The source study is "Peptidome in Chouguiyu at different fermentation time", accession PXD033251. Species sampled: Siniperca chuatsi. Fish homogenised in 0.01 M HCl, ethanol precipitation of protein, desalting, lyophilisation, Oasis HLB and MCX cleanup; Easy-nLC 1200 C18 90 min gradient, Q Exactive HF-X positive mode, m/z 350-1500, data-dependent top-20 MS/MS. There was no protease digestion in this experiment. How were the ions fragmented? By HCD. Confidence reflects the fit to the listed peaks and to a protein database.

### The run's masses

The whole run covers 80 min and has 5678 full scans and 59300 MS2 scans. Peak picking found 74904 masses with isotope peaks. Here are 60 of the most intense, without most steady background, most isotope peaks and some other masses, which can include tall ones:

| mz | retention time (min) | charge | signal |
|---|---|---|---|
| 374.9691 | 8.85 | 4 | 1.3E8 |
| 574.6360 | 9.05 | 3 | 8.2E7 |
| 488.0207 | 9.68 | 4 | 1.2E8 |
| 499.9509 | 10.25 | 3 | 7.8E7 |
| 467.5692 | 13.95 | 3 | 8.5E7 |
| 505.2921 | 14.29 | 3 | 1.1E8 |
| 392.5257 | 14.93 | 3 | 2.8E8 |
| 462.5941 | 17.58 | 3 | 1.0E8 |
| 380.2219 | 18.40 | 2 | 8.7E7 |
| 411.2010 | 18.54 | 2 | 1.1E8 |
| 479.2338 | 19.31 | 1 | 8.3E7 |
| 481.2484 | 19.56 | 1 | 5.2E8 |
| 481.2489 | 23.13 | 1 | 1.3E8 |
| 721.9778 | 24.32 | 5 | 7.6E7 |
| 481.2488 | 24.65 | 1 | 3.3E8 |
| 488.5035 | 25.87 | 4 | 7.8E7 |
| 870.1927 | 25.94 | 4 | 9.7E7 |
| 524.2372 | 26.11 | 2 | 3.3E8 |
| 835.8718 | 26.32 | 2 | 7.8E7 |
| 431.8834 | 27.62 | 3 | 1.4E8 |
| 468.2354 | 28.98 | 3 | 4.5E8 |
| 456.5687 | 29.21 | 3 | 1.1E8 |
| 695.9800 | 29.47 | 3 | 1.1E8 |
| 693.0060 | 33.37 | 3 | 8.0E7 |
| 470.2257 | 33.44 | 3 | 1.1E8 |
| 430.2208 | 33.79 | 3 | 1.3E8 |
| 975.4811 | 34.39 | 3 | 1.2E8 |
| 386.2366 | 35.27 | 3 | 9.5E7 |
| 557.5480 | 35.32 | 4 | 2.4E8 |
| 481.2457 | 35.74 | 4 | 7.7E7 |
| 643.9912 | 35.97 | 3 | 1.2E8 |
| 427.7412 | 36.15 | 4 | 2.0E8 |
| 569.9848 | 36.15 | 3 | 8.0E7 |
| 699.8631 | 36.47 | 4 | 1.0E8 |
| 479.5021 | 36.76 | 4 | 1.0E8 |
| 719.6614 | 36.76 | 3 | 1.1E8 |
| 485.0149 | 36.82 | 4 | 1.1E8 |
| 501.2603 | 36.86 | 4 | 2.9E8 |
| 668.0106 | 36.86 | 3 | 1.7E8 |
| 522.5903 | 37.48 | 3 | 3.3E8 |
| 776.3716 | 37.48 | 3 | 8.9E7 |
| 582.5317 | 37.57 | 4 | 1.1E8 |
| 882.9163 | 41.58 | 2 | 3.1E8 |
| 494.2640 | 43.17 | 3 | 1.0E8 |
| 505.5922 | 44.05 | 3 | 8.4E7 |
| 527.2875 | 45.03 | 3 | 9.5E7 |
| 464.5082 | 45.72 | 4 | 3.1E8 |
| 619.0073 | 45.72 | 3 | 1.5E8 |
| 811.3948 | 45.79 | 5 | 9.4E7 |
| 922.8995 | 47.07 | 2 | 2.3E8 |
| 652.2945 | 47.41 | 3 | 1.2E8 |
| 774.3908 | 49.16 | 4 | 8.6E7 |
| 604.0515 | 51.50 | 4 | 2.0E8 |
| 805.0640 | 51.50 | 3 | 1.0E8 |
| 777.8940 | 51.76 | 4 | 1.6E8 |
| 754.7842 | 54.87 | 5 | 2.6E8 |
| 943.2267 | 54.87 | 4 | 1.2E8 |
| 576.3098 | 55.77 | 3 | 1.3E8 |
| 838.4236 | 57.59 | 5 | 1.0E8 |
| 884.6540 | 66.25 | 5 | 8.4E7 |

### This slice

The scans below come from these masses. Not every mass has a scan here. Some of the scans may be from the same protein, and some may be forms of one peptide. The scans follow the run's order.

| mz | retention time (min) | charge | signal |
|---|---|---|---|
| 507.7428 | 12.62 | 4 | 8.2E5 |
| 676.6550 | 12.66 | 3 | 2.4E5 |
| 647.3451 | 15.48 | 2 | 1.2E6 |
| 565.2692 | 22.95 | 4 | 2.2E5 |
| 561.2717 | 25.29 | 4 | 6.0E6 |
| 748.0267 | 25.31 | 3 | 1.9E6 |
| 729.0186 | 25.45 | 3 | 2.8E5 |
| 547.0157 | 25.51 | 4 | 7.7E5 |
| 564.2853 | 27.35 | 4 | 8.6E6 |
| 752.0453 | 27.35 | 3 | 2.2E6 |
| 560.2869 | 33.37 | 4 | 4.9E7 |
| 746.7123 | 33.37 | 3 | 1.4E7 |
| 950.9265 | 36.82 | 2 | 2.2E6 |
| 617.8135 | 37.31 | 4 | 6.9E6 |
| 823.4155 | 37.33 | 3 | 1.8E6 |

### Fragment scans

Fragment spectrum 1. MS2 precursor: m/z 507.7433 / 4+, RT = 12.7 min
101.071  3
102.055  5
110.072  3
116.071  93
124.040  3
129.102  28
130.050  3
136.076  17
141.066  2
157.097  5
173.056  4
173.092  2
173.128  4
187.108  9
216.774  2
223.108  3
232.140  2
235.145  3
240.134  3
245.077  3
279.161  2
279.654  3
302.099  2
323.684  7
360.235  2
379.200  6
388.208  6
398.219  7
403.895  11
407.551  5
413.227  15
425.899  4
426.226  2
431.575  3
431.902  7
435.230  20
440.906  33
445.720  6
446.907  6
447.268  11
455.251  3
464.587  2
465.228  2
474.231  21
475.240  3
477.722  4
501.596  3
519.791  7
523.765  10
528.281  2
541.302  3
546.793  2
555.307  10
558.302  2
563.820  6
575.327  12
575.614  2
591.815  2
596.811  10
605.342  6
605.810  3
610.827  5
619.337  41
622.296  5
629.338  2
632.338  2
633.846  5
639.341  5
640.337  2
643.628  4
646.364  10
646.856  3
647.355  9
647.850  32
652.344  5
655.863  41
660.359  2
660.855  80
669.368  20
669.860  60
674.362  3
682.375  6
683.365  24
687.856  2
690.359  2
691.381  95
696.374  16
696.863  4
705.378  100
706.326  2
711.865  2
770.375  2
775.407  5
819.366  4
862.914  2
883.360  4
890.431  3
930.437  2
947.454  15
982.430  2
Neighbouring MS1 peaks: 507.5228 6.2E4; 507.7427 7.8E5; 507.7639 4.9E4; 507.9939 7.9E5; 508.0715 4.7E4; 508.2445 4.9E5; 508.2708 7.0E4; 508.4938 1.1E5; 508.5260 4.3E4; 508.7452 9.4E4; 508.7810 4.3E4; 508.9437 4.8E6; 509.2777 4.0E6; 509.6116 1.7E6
Peak labels: [(232.140, "y2 +RG"), (360.235, "y3 +K"), (447.268, "y4 +S"), (575.327, "y5 +Q"), (646.364, "y6 +A"), (323.684, "y6(2+)"), (775.407, "y7 +E"), (388.208, "y7(2+)"), (890.431, "y8 +D"), (445.720, "y8(2+)"), (947.454, "y9 +G"), (474.231, "y9(2+)"), (523.765, "y10(2+) +V"), (706.326, "y13(2+) +DSY"), (770.375, "y14(2+) +K"), (862.914, "y16(2+) +GQ"), (575.614, "y16(3+)"), (643.628, "y18(3+) +GM(ox)"), (157.097, "b2 +VG"), (819.366, "b8"), (982.430, "b9 +Y"), (558.302, "y5-NH3"), (279.161, "y5-H2O(2+)"), (279.654, "y5-NH3(2+)"), (629.338, "y6-NH3"), (379.200, "y7-H2O(2+)"), (465.228, "y9-H2O(2+)"), (240.134, "b3-CH4SO"), (129.102, "a2"), (101.071, "Imm-Q"), (102.055, "Imm-E"), (136.076, "Imm-Y")]
Proposed peptides:
#1 VGM(ox)GQKDSYVGDEAQSKRG (confident)

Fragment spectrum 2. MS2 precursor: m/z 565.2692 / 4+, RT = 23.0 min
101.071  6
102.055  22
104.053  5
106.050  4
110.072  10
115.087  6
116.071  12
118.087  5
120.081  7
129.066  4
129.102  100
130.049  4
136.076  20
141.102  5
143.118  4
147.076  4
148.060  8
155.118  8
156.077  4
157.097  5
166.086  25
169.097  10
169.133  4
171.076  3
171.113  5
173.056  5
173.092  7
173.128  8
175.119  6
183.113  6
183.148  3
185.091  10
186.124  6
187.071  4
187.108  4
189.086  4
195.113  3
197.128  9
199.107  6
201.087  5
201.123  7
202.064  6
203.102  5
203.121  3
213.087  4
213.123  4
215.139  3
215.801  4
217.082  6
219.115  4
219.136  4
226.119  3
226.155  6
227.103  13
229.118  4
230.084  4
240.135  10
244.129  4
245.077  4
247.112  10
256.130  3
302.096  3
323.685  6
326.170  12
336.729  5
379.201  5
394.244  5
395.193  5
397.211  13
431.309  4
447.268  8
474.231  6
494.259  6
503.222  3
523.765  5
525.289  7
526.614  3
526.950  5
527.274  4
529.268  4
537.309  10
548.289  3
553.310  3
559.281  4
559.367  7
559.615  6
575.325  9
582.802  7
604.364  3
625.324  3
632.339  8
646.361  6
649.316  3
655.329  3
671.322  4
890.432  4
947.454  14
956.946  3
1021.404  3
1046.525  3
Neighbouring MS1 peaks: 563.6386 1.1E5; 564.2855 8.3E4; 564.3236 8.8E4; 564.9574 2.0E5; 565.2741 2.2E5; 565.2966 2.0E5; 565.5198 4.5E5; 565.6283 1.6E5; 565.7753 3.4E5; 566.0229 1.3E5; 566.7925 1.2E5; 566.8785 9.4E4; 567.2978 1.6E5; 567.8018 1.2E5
Compared with scan 1, this peptide measures about 230.10 Da heavier. The peaks in common include scan 1's y4, y5, y6, y6(2+), y8, y9, y9(2+) and y10(2+).
Peak labels: [(447.268, "y4"), (575.325, "y5 +Q"), (646.361, "y6 +A"), (323.685, "y6(2+)"), (890.432, "y8 +DE"), (947.454, "y9 +G"), (474.231, "y9(2+)"), (1046.525, "y10 +V"), (523.765, "y10(2+)"), (956.946, "y18(2+)"), (671.322, "y19(3+) +V"), (247.112, "b2 +VM(ox)"), (379.201, "y7-H2O(2+)"), (183.113, "b2-CH4SO"), (219.115, "a2"), (101.071, "Imm-Q"), (102.055, "Imm-E"), (104.053, "Imm-M"), (136.076, "Imm-Y")]
Proposed peptides:
#1 VM(ox)VGMGQKDSYVGDEAQSKRG (probable)

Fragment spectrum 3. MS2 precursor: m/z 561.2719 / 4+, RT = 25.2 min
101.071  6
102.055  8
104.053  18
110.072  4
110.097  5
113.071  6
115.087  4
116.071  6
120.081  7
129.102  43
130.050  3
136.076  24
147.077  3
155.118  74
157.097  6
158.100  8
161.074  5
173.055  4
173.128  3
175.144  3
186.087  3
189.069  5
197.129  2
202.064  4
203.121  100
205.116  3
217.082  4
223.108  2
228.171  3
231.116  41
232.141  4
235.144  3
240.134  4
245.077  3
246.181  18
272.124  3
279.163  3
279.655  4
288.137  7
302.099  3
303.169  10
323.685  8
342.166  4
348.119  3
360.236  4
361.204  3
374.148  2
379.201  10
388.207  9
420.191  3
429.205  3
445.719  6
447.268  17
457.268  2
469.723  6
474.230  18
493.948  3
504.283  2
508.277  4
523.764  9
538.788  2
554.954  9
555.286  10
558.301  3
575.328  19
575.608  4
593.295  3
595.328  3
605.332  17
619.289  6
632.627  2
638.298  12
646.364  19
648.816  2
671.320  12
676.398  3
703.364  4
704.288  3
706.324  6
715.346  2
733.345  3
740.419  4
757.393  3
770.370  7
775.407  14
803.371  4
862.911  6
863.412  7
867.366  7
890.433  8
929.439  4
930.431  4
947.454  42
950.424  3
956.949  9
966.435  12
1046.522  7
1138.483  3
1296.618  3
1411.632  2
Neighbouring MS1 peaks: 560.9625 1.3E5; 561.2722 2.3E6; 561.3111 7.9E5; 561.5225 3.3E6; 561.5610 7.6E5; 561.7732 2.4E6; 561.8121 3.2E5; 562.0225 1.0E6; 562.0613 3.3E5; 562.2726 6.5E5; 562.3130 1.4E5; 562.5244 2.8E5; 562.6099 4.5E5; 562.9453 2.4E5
Relative to scan 2, the neutral mass is about 15.99 Da lighter. Shared peaks include that scan's y6(2+), y8, y9, y9(2+), y10, y10(2+), y18(2+) and y19(3+). Shifted by that mass: scan 2's b2 to 231.116.
Peak labels: [(232.141, "y2 +RG"), (360.236, "y3 +K"), (447.268, "y4 +S"), (575.328, "y5 +Q"), (646.364, "y6 +A"), (323.685, "y6(2+)"), (775.407, "y7 +E"), (388.207, "y7(2+)"), (890.433, "y8 +D"), (445.719, "y8(2+)"), (947.454, "y9 +G"), (474.230, "y9(2+)"), (1046.522, "y10 +V"), (523.764, "y10(2+)"), (1296.618, "y12 +SY"), (648.816, "y12(2+)"), (1411.632, "y13 +D"), (706.324, "y13(2+)"), (770.370, "y14(2+) +K"), (862.911, "y16(2+) +GQ"), (575.608, "y16(3+)"), (619.289, "y17(3+) +M"), (956.949, "y18(2+) +G"), (638.298, "y18(3+)"), (671.320, "y19(3+) +V"), (231.116, "b2 +VM"), (558.301, "y5-NH3"), (279.163, "y5-H2O(2+)"), (279.655, "y5-NH3(2+)"), (757.393, "y7-H2O"), (379.201, "y7-H2O(2+)"), (930.431, "y9-NH3"), (203.121, "a2"), (129.102, "internal VG-CO"), (157.097, "internal VG"), (161.074, "internal GM-CO"), (173.055, "internal GD"), (186.087, "internal GQ"), (189.069, "internal GM"), (217.082, "internal DE-CO"), (245.077, "internal DE"), (272.124, "internal VGD"), (288.137, "internal MVG"), (302.099, "internal GDE"), (374.148, "internal GMGQ"), (101.071, "Imm-Q"), (102.055, "Imm-E"), (104.053, "Imm-M"), (136.076, "Imm-Y"), (863.412, "y16(2+) 13C")]
Proposed peptides:
#1 VMVGMGQKDSYVGDEAQSKRG (confident)

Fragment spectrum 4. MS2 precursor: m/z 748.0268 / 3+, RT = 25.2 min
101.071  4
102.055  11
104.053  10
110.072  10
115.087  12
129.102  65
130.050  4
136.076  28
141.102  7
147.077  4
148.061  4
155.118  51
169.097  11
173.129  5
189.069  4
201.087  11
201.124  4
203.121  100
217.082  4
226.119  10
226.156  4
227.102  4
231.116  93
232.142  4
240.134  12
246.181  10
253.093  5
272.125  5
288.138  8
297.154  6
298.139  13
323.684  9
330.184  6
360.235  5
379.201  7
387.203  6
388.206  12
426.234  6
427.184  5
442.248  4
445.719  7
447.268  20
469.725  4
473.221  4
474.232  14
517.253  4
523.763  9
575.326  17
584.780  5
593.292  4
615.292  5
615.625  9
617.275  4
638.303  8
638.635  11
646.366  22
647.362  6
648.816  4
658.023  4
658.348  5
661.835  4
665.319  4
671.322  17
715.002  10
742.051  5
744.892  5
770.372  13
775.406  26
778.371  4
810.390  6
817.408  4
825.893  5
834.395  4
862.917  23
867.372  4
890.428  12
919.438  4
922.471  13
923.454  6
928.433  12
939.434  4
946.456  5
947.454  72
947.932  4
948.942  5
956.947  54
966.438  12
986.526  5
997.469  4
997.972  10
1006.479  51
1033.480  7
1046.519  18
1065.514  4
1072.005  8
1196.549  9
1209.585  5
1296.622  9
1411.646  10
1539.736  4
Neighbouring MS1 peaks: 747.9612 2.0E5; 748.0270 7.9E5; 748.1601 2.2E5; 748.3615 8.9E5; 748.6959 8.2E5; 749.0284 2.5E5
Same neutral mass as scan 3, at another charge and at about the same time. The peaks in common include that scan's y12, y12(2+), y13, y14(2+), y16(2+), y18(2+), y18(3+) and y19(3+).
Peak labels: [(232.142, "y2 +RG"), (360.235, "y3 +K"), (447.268, "y4 +S"), (575.326, "y5 +Q"), (646.366, "y6 +A"), (323.684, "y6(2+)"), (775.406, "y7 +E"), (388.206, "y7(2+)"), (890.428, "y8 +D"), (445.719, "y8(2+)"), (947.454, "y9 +G"), (474.232, "y9(2+)"), (1046.519, "y10 +V"), (523.763, "y10(2+)"), (1209.585, "y11 +Y"), (1296.622, "y12 +S"), (648.816, "y12(2+)"), (1411.646, "y13 +D"), (1539.736, "y14 +K"), (770.372, "y14(2+)"), (834.395, "y15(2+) +Q"), (862.917, "y16(2+) +G"), (928.433, "y17(2+) +M"), (956.947, "y18(2+) +G"), (638.303, "y18(3+)"), (1006.479, "y19(2+) +V"), (671.322, "y19(3+)"), (1072.005, "y20(2+) +M"), (715.002, "y20(3+)"), (231.116, "b2 +VM"), (330.184, "b3 +V"), (387.203, "b4 +G"), (946.456, "b9"), (1033.480, "b10 +S"), (517.253, "b10(2+)"), (1196.549, "b11 +Y"), (379.201, "y7-H2O(2+)"), (825.893, "y15-NH3(2+)"), (919.438, "y17-H2O(2+)"), (947.932, "y18-H2O(2+)"), (997.972, "y19-NH3(2+)"), (997.469, "b19-NH3(2+)"), (203.121, "a2"), (189.069, "internal GM"), (201.087, "internal EA"), (272.125, "internal VGD"), (288.138, "internal MVG"), (101.071, "Imm-Q"), (102.055, "Imm-E"), (104.053, "Imm-M"), (136.076, "Imm-Y"), (638.635, "y18(3+) 13C")]
Proposed peptides:
#1 VMVGMGQKDSYVGDEAQSKRG (confident)

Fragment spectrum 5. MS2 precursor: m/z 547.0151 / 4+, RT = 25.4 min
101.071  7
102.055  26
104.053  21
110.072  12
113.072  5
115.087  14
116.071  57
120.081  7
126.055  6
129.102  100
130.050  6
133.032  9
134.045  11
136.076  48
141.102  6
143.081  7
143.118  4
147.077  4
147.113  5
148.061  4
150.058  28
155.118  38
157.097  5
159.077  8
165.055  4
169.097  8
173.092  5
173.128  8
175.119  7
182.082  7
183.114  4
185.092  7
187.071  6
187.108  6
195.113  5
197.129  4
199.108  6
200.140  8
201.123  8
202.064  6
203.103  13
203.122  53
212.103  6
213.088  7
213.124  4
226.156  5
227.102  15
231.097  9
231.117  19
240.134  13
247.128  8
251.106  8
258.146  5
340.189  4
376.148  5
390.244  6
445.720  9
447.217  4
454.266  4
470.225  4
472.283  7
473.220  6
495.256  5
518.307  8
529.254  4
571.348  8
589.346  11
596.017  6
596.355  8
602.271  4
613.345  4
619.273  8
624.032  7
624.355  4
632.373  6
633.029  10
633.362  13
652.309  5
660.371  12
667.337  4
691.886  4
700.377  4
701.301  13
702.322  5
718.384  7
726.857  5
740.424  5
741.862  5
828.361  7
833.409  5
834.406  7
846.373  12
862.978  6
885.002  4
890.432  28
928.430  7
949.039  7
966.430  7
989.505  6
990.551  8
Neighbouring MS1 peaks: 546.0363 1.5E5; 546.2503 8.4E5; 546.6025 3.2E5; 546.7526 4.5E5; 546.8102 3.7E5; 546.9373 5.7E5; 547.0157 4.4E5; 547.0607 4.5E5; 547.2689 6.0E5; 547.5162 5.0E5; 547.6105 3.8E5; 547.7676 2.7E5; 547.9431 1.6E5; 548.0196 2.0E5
Compared with scan 3, the neutral mass is about 57.03 Da lighter. Shared peaks include scan 3's b2. Shifted by that mass: that scan's y2 to 175.119 (y1 here), y4 to 390.244 (y3 here), y5 to 518.307 (y4 here), y6 to 589.346 (y5 here), y7 to 718.384 (y6 here).
Peak labels: [(175.119, "y1 +R"), (390.244, "y3 +SK"), (518.307, "y4 +Q"), (589.346, "y5 +A"), (718.384, "y6 +E"), (240.134, "y6(3+)"), (833.409, "y7 +D"), (890.432, "y8 +G"), (445.720, "y8(2+)"), (989.505, "y9 +V"), (495.256, "y9(2+)"), (741.862, "y13(2+)"), (834.406, "y15(2+) +GQ"), (928.430, "y17(2+) +GM"), (652.309, "y18(3+) +V"), (231.117, "b2 +VM"), (700.377, "y6-H2O"), (203.122, "a2"), (101.071, "Imm-Q"), (102.055, "Imm-E"), (104.053, "Imm-M"), (136.076, "Imm-Y")]
Proposed peptides:
#1 VMVGMGQKDSYVGDEAQSKR (confident)

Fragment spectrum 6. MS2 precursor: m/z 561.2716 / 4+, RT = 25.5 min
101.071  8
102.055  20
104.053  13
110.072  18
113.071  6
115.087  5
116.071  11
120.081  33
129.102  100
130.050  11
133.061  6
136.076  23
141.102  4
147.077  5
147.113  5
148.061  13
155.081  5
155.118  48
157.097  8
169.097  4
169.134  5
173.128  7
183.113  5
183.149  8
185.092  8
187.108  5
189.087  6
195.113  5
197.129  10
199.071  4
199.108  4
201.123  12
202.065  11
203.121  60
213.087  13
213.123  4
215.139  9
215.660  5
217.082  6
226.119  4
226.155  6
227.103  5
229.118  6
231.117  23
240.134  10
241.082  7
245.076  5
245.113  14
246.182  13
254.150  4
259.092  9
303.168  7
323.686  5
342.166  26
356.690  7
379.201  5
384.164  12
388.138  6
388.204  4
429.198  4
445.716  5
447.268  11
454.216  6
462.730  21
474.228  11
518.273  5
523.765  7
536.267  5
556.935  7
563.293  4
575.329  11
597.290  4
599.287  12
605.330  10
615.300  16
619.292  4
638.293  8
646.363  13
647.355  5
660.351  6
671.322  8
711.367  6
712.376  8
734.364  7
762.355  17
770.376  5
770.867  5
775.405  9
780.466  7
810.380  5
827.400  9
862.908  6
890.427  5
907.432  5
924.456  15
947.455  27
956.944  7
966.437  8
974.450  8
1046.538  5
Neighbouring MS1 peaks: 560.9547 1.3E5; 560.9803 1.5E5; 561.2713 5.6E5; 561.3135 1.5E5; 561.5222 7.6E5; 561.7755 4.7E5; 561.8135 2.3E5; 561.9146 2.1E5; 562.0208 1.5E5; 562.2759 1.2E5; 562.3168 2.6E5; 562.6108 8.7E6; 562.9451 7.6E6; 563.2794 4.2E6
Same precursor as scan 3 and at about the same time. Recurring here: that scan's y10, y10(2+), y14(2+), y16(2+), y17(3+), y18(2+), y18(3+) and y19(3+).
Peak labels: [(447.268, "y4"), (575.329, "y5 +Q"), (646.363, "y6 +A"), (323.686, "y6(2+)"), (775.405, "y7 +E"), (388.204, "y7(2+)"), (890.427, "y8 +D"), (445.716, "y8(2+)"), (947.455, "y9 +G"), (474.228, "y9(2+)"), (1046.538, "y10 +V"), (523.765, "y10(2+)"), (770.376, "y14(2+)"), (862.908, "y16(2+) +GQ"), (619.292, "y17(3+) +M"), (956.944, "y18(2+) +G"), (638.293, "y18(3+)"), (671.322, "y19(3+) +V"), (231.117, "b2 +VM"), (379.201, "y7-H2O(2+)"), (203.121, "a2"), (101.071, "Imm-Q"), (102.055, "Imm-E"), (104.053, "Imm-M"), (136.076, "Imm-Y")]
Proposed peptides:
#1 VMVGMGQKDSYVGDEAQSKRG (confident)

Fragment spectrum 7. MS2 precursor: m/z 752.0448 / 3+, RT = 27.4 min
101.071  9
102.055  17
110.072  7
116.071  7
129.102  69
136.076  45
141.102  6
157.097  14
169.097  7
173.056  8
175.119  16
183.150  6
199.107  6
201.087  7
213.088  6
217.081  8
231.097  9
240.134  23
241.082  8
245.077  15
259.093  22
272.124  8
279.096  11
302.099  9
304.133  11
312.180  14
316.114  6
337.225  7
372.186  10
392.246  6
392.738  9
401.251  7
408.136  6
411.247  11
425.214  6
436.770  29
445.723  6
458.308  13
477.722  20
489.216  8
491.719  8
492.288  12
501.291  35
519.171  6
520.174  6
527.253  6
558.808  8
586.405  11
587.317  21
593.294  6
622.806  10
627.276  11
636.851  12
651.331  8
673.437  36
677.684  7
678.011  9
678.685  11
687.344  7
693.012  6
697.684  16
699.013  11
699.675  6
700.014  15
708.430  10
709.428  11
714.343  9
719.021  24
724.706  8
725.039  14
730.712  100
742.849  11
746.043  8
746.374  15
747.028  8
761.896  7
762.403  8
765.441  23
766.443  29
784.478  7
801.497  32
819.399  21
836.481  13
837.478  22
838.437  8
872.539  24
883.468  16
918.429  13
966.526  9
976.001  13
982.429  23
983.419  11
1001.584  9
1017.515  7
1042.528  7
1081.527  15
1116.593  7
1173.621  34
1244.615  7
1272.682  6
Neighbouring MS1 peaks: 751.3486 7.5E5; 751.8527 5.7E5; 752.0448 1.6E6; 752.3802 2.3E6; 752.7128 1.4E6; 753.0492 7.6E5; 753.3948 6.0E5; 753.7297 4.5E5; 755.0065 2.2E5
Against scan 1, this peptide measures about 226.17 Da heavier. The peaks in common include that scan's b2 and b9. Shifted by that mass: scan 1's y2 to 458.308 (y4 here), y3 to 586.405 (y5 here), y4 to 673.437 (y6 here), y5 to 801.497 (y7 here), y6 to 872.539 (y8 here).
Peak labels: [(458.308, "y4"), (586.405, "y5 +K"), (673.437, "y6 +S"), (337.225, "y6(2+)"), (801.497, "y7 +Q"), (401.251, "y7(2+)"), (872.539, "y8 +A"), (436.770, "y8(2+)"), (1001.584, "y9 +E"), (501.291, "y9(2+)"), (1116.593, "y10 +D"), (558.808, "y10(2+)"), (1173.621, "y11 +G"), (587.317, "y11(2+)"), (1272.682, "y12 +V"), (636.851, "y12(2+)"), (761.896, "y14(2+) +SY"), (819.399, "y15(2+) +D"), (883.468, "y16(2+) +K"), (976.001, "y18(2+) +GQ"), (700.014, "y19(3+) +M(ox)"), (719.021, "y20(3+) +G"), (157.097, "b2 +VG"), (304.133, "b3 +M(ox)"), (489.216, "b5 +GQ"), (982.429, "b9"), (491.719, "b9(2+)"), (627.276, "b12(2+) +VGD"), (784.478, "y7-NH3"), (392.246, "y7-H2O(2+)"), (392.738, "y7-NH3(2+)"), (492.288, "y9-H2O(2+)"), (240.134, "b3-CH4SO"), (425.214, "b5-CH4SO"), (918.429, "b9-CH4SO"), (129.102, "a2"), (730.712, "precursor-CH4SO(3+)"), (746.043, "precursor-H2O(3+)"), (746.374, "precursor-NH3(3+)"), (173.056, "internal GD"), (201.087, "internal EA"), (217.081, "internal DE-CO"), (245.077, "internal DE"), (272.124, "internal VGD"), (302.099, "internal GDE"), (316.114, "internal DEA"), (372.186, "internal QKD"), (101.071, "Imm-Q"), (102.055, "Imm-E"), (136.076, "Imm-Y"), (762.403, "y14(2+) 13C")]
Proposed peptides:
#1 VGM(ox)GQKDSYVGDEAQSKRGIL (confident)

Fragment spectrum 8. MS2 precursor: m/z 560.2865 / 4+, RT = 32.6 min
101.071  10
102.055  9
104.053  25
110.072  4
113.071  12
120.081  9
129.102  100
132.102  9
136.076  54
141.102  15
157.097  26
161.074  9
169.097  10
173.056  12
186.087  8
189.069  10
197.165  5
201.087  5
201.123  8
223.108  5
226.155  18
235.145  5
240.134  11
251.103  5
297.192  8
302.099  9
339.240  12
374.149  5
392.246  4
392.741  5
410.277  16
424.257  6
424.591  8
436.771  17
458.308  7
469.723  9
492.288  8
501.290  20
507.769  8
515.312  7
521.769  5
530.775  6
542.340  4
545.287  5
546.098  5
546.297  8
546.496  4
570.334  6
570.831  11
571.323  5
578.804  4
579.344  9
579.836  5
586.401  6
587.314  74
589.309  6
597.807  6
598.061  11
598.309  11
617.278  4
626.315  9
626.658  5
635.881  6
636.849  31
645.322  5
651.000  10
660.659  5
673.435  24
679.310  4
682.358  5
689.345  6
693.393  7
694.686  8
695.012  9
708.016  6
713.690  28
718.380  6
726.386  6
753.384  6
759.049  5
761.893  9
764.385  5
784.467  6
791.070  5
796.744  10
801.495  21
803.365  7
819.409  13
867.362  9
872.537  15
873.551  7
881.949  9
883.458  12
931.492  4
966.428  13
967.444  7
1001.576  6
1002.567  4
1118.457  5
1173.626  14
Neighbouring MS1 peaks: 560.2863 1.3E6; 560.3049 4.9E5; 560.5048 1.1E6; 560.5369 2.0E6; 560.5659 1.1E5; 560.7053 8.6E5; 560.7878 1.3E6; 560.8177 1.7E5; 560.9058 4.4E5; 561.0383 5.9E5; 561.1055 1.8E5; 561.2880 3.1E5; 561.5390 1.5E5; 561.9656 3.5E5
Against scan 7, the neutral mass is about 16.00 Da lighter. Recurring here: scan 7's y9, y9(2+), y11, y11(2+), y12(2+), y14(2+), y15(2+) and y16(2+). Shifted by that mass, divided by the ion's charge: that scan's b9 to 966.428, y19(3+) to 694.686, y20(3+) to 713.690.
Peak labels: [(132.102, "y1 +L"), (458.308, "y4 +RGI"), (586.401, "y5 +K"), (673.435, "y6 +S"), (801.495, "y7 +Q"), (872.537, "y8 +A"), (436.771, "y8(2+)"), (1001.576, "y9 +E"), (501.290, "y9(2+)"), (1173.626, "y11 +GD"), (587.314, "y11(2+)"), (636.849, "y12(2+) +V"), (718.380, "y13(2+) +Y"), (761.893, "y14(2+) +S"), (819.409, "y15(2+) +D"), (883.458, "y16(2+) +K"), (589.309, "y16(3+)"), (651.000, "y18(3+) +GQ"), (694.686, "y19(3+) +M"), (713.690, "y20(3+) +G"), (157.097, "b2 +VG"), (803.365, "b8"), (966.428, "b9 +Y"), (784.467, "y7-NH3"), (392.246, "y7-H2O(2+)"), (392.741, "y7-NH3(2+)"), (492.288, "y9-H2O(2+)"), (578.804, "y11-NH3(2+)"), (753.384, "y14-NH3(2+)"), (129.102, "a2"), (161.074, "internal GM-CO"), (173.056, "internal GD"), (186.087, "internal GQ"), (189.069, "internal GM"), (201.087, "internal EA"), (223.108, "internal SY-CO"), (251.103, "internal SY"), (302.099, "internal GDE"), (374.149, "internal GMGQ"), (101.071, "Imm-Q"), (102.055, "Imm-E"), (104.053, "Imm-M"), (136.076, "Imm-Y")]
Proposed peptides:
#1 VGMGQKDSYVGDEAQSKRGIL (confident)

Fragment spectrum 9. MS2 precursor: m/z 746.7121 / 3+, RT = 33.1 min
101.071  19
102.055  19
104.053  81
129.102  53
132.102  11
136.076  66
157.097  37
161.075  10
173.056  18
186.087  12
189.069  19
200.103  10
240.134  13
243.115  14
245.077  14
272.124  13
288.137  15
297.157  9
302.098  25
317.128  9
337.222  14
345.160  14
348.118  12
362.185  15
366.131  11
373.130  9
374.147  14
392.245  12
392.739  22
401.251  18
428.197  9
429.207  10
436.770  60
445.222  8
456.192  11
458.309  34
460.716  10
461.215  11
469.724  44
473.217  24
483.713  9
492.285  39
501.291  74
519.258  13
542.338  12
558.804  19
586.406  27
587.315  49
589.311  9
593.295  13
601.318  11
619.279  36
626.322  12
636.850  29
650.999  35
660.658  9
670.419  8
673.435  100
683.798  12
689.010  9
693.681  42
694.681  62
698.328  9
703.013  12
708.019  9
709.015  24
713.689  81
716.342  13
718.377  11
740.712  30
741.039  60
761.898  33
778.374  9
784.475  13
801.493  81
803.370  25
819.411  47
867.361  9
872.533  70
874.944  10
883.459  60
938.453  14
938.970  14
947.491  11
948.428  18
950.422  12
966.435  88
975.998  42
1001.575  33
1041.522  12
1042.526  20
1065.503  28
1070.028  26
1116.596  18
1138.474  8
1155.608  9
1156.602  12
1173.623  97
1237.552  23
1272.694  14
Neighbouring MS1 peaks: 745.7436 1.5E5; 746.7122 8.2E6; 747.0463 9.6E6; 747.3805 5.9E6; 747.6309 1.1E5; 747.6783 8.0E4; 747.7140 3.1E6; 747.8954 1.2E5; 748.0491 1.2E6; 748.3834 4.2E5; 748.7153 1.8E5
The same neutral mass as scan 8, at another charge. Shared peaks include scan 8's y12(2+), y13(2+), y14(2+), y15(2+), y16(2+), y18(3+), y19(3+) and y20(3+).
Peak labels: [(132.102, "y1 +L"), (458.309, "y4 +RGI"), (586.406, "y5 +K"), (673.435, "y6 +S"), (337.222, "y6(2+)"), (801.493, "y7 +Q"), (401.251, "y7(2+)"), (872.533, "y8 +A"), (436.770, "y8(2+)"), (1001.575, "y9 +E"), (501.291, "y9(2+)"), (1116.596, "y10 +D"), (558.804, "y10(2+)"), (1173.623, "y11 +G"), (587.315, "y11(2+)"), (1272.694, "y12 +V"), (636.850, "y12(2+)"), (718.377, "y13(2+) +Y"), (761.898, "y14(2+) +S"), (819.411, "y15(2+) +D"), (883.459, "y16(2+) +K"), (947.491, "y17(2+) +Q"), (975.998, "y18(2+) +G"), (650.999, "y18(3+)"), (1041.522, "y19(2+) +M"), (694.681, "y19(3+)"), (1070.028, "y20(2+) +G"), (713.689, "y20(3+)"), (157.097, "b2 +VG"), (288.137, "b3 +M"), (345.160, "b4 +G"), (473.217, "b5 +Q"), (601.318, "b6 +K"), (716.342, "b7 +D"), (803.370, "b8 +S"), (966.435, "b9 +Y"), (1065.503, "b10 +V"), (1237.552, "b12 +GD"), (619.279, "b12(2+)"), (683.798, "b13(2+) +E"), (784.475, "y7-NH3"), (392.245, "y7-H2O(2+)"), (392.739, "y7-NH3(2+)"), (492.285, "y9-H2O(2+)"), (1155.608, "y11-H2O"), (1156.602, "y11-NH3"), (874.944, "y16-NH3(2+)"), (938.970, "y17-NH3(2+)"), (456.192, "b5-NH3"), (698.328, "b7-H2O"), (948.428, "b9-H2O"), (129.102, "a2"), (445.222, "a5"), (740.712, "precursor-H2O(3+)"), (741.039, "precursor-NH3(3+)"), (161.075, "internal GM-CO"), (173.056, "internal GD"), (186.087, "internal GQ"), (189.069, "internal GM"), (200.103, "internal AQ"), (245.077, "internal DE"), (272.124, "internal VGD"), (302.098, "internal GDE"), (317.128, "internal MGQ"), (348.118, "internal DSY-H2O"), (366.131, "internal DSY"), (374.147, "internal GMGQ"), (429.207, "internal GQKD"), (101.071, "Imm-Q"), (102.055, "Imm-E"), (104.053, "Imm-M"), (136.076, "Imm-Y")]
Proposed peptides:
#1 VGMGQKDSYVGDEAQSKRGIL (confident)

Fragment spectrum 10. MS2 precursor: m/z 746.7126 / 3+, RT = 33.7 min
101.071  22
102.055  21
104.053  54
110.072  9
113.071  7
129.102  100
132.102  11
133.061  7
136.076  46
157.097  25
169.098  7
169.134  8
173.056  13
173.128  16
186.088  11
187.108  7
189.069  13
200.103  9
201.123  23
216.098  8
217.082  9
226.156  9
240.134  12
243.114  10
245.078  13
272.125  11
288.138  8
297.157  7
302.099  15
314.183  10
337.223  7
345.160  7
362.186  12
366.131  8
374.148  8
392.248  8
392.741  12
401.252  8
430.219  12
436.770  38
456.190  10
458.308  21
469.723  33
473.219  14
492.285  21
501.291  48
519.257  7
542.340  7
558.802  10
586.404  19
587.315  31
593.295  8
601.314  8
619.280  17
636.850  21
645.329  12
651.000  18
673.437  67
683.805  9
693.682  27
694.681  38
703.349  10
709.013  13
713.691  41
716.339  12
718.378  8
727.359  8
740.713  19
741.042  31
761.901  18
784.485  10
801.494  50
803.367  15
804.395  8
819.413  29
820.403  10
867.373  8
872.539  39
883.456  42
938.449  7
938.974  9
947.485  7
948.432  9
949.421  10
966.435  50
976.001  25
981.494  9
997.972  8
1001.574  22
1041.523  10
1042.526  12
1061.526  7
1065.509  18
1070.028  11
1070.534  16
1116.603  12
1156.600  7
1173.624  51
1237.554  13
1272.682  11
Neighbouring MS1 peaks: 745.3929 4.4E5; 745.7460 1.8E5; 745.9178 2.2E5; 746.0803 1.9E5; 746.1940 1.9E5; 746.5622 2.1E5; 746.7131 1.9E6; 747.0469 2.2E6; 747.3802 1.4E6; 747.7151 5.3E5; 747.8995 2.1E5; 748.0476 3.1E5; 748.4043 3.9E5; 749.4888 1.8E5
The same neutral mass as scan 8, at another charge. Shared peaks include that scan's y12(2+), y13(2+), y14(2+), y15(2+), y16(2+), y18(3+), y19(3+) and y20(3+).
Peak labels: [(132.102, "y1 +L"), (458.308, "y4 +RGI"), (586.404, "y5 +K"), (673.437, "y6 +S"), (337.223, "y6(2+)"), (801.494, "y7 +Q"), (401.252, "y7(2+)"), (872.539, "y8 +A"), (436.770, "y8(2+)"), (1001.574, "y9 +E"), (501.291, "y9(2+)"), (1116.603, "y10 +D"), (558.802, "y10(2+)"), (1173.624, "y11 +G"), (587.315, "y11(2+)"), (1272.682, "y12 +V"), (636.850, "y12(2+)"), (718.378, "y13(2+) +Y"), (761.901, "y14(2+) +S"), (819.413, "y15(2+) +D"), (883.456, "y16(2+) +K"), (947.485, "y17(2+) +Q"), (976.001, "y18(2+) +G"), (651.000, "y18(3+)"), (1041.523, "y19(2+) +M"), (694.681, "y19(3+)"), (1070.028, "y20(2+) +G"), (713.691, "y20(3+)"), (157.097, "b2 +VG"), (288.138, "b3 +M"), (345.160, "b4 +G"), (473.219, "b5 +Q"), (601.314, "b6 +K"), (716.339, "b7 +D"), (803.367, "b8 +S"), (966.435, "b9 +Y"), (1065.509, "b10 +V"), (1237.554, "b12 +GD"), (619.280, "b12(2+)"), (683.805, "b13(2+) +E"), (392.248, "y7-H2O(2+)"), (392.741, "y7-NH3(2+)"), (492.285, "y9-H2O(2+)"), (1156.600, "y11-NH3"), (938.974, "y17-NH3(2+)"), (1061.526, "y20-NH3(2+)"), (456.190, "b5-NH3"), (948.432, "b9-H2O"), (129.102, "a2"), (740.713, "precursor-H2O(3+)"), (741.042, "precursor-NH3(3+)"), (173.056, "internal GD"), (186.088, "internal GQ"), (189.069, "internal GM"), (200.103, "internal AQ"), (216.098, "internal QS"), (217.082, "internal DE-CO"), (245.078, "internal DE"), (272.125, "internal VGD"), (302.099, "internal GDE"), (314.183, "internal GQK"), (366.131, "internal DSY"), (374.148, "internal GMGQ"), (101.071, "Imm-Q"), (102.055, "Imm-E"), (104.053, "Imm-M"), (136.076, "Imm-Y"), (1070.534, "y20(2+) 13C")]
Proposed peptides:
#1 VGMGQKDSYVGDEAQSKRGIL (confident)

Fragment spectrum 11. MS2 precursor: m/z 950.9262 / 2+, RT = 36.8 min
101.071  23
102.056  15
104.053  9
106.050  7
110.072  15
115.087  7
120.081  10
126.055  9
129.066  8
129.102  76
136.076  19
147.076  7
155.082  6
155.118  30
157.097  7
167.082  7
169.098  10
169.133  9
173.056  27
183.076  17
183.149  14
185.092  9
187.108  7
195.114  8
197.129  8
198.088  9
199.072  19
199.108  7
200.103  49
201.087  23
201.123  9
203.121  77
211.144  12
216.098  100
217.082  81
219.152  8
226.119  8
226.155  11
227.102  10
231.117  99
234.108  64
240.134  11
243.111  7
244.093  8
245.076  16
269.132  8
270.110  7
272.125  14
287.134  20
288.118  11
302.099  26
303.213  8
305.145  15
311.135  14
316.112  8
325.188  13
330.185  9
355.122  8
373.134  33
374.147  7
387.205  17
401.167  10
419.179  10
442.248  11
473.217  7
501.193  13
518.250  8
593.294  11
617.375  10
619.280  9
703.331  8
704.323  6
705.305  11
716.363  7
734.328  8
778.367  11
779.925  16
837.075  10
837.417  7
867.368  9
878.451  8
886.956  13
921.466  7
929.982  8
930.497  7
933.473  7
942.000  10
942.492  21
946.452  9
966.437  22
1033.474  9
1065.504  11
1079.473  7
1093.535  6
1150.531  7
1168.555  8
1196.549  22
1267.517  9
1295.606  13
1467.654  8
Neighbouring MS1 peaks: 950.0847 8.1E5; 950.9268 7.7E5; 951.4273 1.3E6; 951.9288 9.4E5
Against scan 5, the neutral mass is about 284.19 Da lighter. Recurring here: that scan's b2. Shifted by that mass: that scan's y3 to 106.050 (y1 here), y4 to 234.108 (y2 here), y5 to 305.145 (y3 here), y9 to 705.305 (y7 here).
Peak labels: [(106.050, "y1 +S"), (234.108, "y2 +Q"), (305.145, "y3 +A"), (705.305, "y7"), (231.117, "b2 +VM"), (330.185, "b3 +V"), (387.205, "b4 +G"), (518.250, "b5 +M"), (703.331, "b7 +GQ"), (946.452, "b9 +KD"), (1033.474, "b10 +S"), (1196.549, "b11 +Y"), (1295.606, "b12 +V"), (1467.654, "b14 +GD"), (734.328, "b14(2+)"), (216.098, "y2-H2O"), (217.082, "y2-NH3"), (287.134, "y3-H2O"), (288.118, "y3-NH3"), (203.121, "a2"), (1168.555, "a11"), (272.125, "internal VGD"), (302.099, "internal GDE"), (316.112, "internal DEA"), (373.134, "internal GDEA"), (374.147, "internal GMGQ"), (401.167, "internal VGDE"), (419.179, "internal MVGM"), (101.071, "Imm-Q"), (102.056, "Imm-E"), (104.053, "Imm-M"), (136.076, "Imm-Y")]
Proposed peptides:
#1 VMVGMGQKDSYVGDEAQS (confident)

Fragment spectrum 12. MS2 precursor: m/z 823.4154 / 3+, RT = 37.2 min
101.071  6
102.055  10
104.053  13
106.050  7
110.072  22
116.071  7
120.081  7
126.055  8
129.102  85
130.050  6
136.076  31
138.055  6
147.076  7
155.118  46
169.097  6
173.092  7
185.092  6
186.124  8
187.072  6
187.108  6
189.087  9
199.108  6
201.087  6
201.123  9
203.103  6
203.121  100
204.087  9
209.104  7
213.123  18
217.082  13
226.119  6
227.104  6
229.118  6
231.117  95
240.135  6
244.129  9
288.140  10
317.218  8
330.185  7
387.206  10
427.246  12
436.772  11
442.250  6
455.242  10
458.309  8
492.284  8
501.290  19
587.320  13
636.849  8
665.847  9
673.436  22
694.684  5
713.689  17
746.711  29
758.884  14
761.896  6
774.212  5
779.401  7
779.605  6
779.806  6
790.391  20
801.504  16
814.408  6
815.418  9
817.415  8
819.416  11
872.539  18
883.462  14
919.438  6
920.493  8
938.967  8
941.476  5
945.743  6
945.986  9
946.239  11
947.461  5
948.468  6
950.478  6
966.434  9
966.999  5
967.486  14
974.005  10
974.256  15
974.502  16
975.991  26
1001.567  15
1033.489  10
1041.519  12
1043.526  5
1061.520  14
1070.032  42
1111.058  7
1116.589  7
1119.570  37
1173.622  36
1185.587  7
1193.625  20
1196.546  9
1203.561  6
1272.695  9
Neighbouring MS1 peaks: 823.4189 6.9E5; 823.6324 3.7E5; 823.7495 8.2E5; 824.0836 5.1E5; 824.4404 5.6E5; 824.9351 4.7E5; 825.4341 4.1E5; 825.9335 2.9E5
Relative to scan 4, the neutral mass is about 226.17 Da heavier. Shared peaks include that scan's b2, b3, b4, b10 and b11. Moved by the same mass, divided by the ion's charge: that scan's y2 to 458.309 (y4 here), y4 to 673.436 (y6 here), y5 to 801.504 (y7 here), y6 to 872.539 (y8 here), y6(2+) to 436.772 (y8(2+) here).
Peak labels: [(458.309, "y4"), (673.436, "y6 +SK"), (801.504, "y7 +Q"), (872.539, "y8 +A"), (436.772, "y8(2+)"), (1001.567, "y9 +E"), (501.290, "y9(2+)"), (1116.589, "y10 +D"), (1173.622, "y11 +G"), (587.320, "y11(2+)"), (1272.695, "y12 +V"), (636.849, "y12(2+)"), (761.896, "y14(2+) +SY"), (819.416, "y15(2+) +D"), (883.462, "y16(2+) +K"), (975.991, "y18(2+) +GQ"), (1041.519, "y19(2+) +M"), (1070.032, "y20(2+) +G"), (713.689, "y20(3+)"), (1119.570, "y21(2+) +V"), (746.711, "y21(3+)"), (790.391, "y22(3+) +M"), (231.117, "b2 +VM"), (330.185, "b3 +V"), (387.206, "b4 +G"), (1033.489, "b10"), (1196.546, "b11 +Y"), (492.284, "y9-H2O(2+)"), (938.967, "y17-NH3(2+)"), (966.999, "y18-H2O(2+)"), (967.486, "y18-NH3(2+)"), (1061.520, "y20-NH3(2+)"), (1111.058, "y21-NH3(2+)"), (203.121, "a2"), (817.415, "precursor-H2O(3+)"), (173.092, "internal EA-CO"), (201.087, "internal EA"), (244.129, "internal KD"), (288.140, "internal MVG"), (101.071, "Imm-Q"), (102.055, "Imm-E"), (104.053, "Imm-M"), (136.076, "Imm-Y")]
Proposed peptides:
#1 VMVGMGQKDSYVGDEAQSKRGIL (confident)

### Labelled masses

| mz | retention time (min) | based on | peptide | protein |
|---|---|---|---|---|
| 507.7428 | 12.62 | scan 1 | VGM(ox)GQKDSYVGDEAQSKRG | Skeletal muscle alpha-actin (Q6TKP3) |
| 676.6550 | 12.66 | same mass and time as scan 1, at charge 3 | VGM(ox)GQKDSYVGDEAQSKRG | Skeletal muscle alpha-actin (Q6TKP3) |
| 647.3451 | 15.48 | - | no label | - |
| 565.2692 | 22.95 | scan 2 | VM(ox)VGMGQKDSYVGDEAQSKRG | Skeletal muscle alpha-actin (Q6TKP3) |
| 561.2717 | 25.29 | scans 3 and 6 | VMVGMGQKDSYVGDEAQSKRG | Skeletal muscle alpha-actin (Q6TKP3) |
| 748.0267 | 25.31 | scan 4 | VMVGMGQKDSYVGDEAQSKRG | Skeletal muscle alpha-actin (Q6TKP3) |
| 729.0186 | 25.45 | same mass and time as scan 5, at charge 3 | VMVGMGQKDSYVGDEAQSKR | Skeletal muscle alpha-actin (Q6TKP3) |
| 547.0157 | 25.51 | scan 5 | VMVGMGQKDSYVGDEAQSKR | Skeletal muscle alpha-actin (Q6TKP3) |
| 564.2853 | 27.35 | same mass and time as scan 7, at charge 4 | VGM(ox)GQKDSYVGDEAQSKRGIL | Skeletal muscle alpha-actin (Q6TKP3) |
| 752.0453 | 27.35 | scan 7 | VGM(ox)GQKDSYVGDEAQSKRGIL | Skeletal muscle alpha-actin (Q6TKP3) |
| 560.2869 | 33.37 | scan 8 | VGMGQKDSYVGDEAQSKRGIL | Skeletal muscle alpha-actin (Q6TKP3) |
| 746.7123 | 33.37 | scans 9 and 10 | VGMGQKDSYVGDEAQSKRGIL | Skeletal muscle alpha-actin (Q6TKP3) |
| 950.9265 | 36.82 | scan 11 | VMVGMGQKDSYVGDEAQS | Skeletal muscle alpha-actin (Q6TKP3) |
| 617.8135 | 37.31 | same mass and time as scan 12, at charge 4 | VMVGMGQKDSYVGDEAQSKRGIL | Skeletal muscle alpha-actin (Q6TKP3) |
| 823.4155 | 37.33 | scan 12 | VMVGMGQKDSYVGDEAQSKRGIL | Skeletal muscle alpha-actin (Q6TKP3) |

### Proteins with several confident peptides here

- Scans 1, 2, 3, 4, 5, 6, 7, 8, 9, 10, 11 and 12: 6 peptides of Skeletal muscle alpha-actin (Q6TKP3, Siniperca chuatsi). These scans cover residues 45-67 of its 377 residues.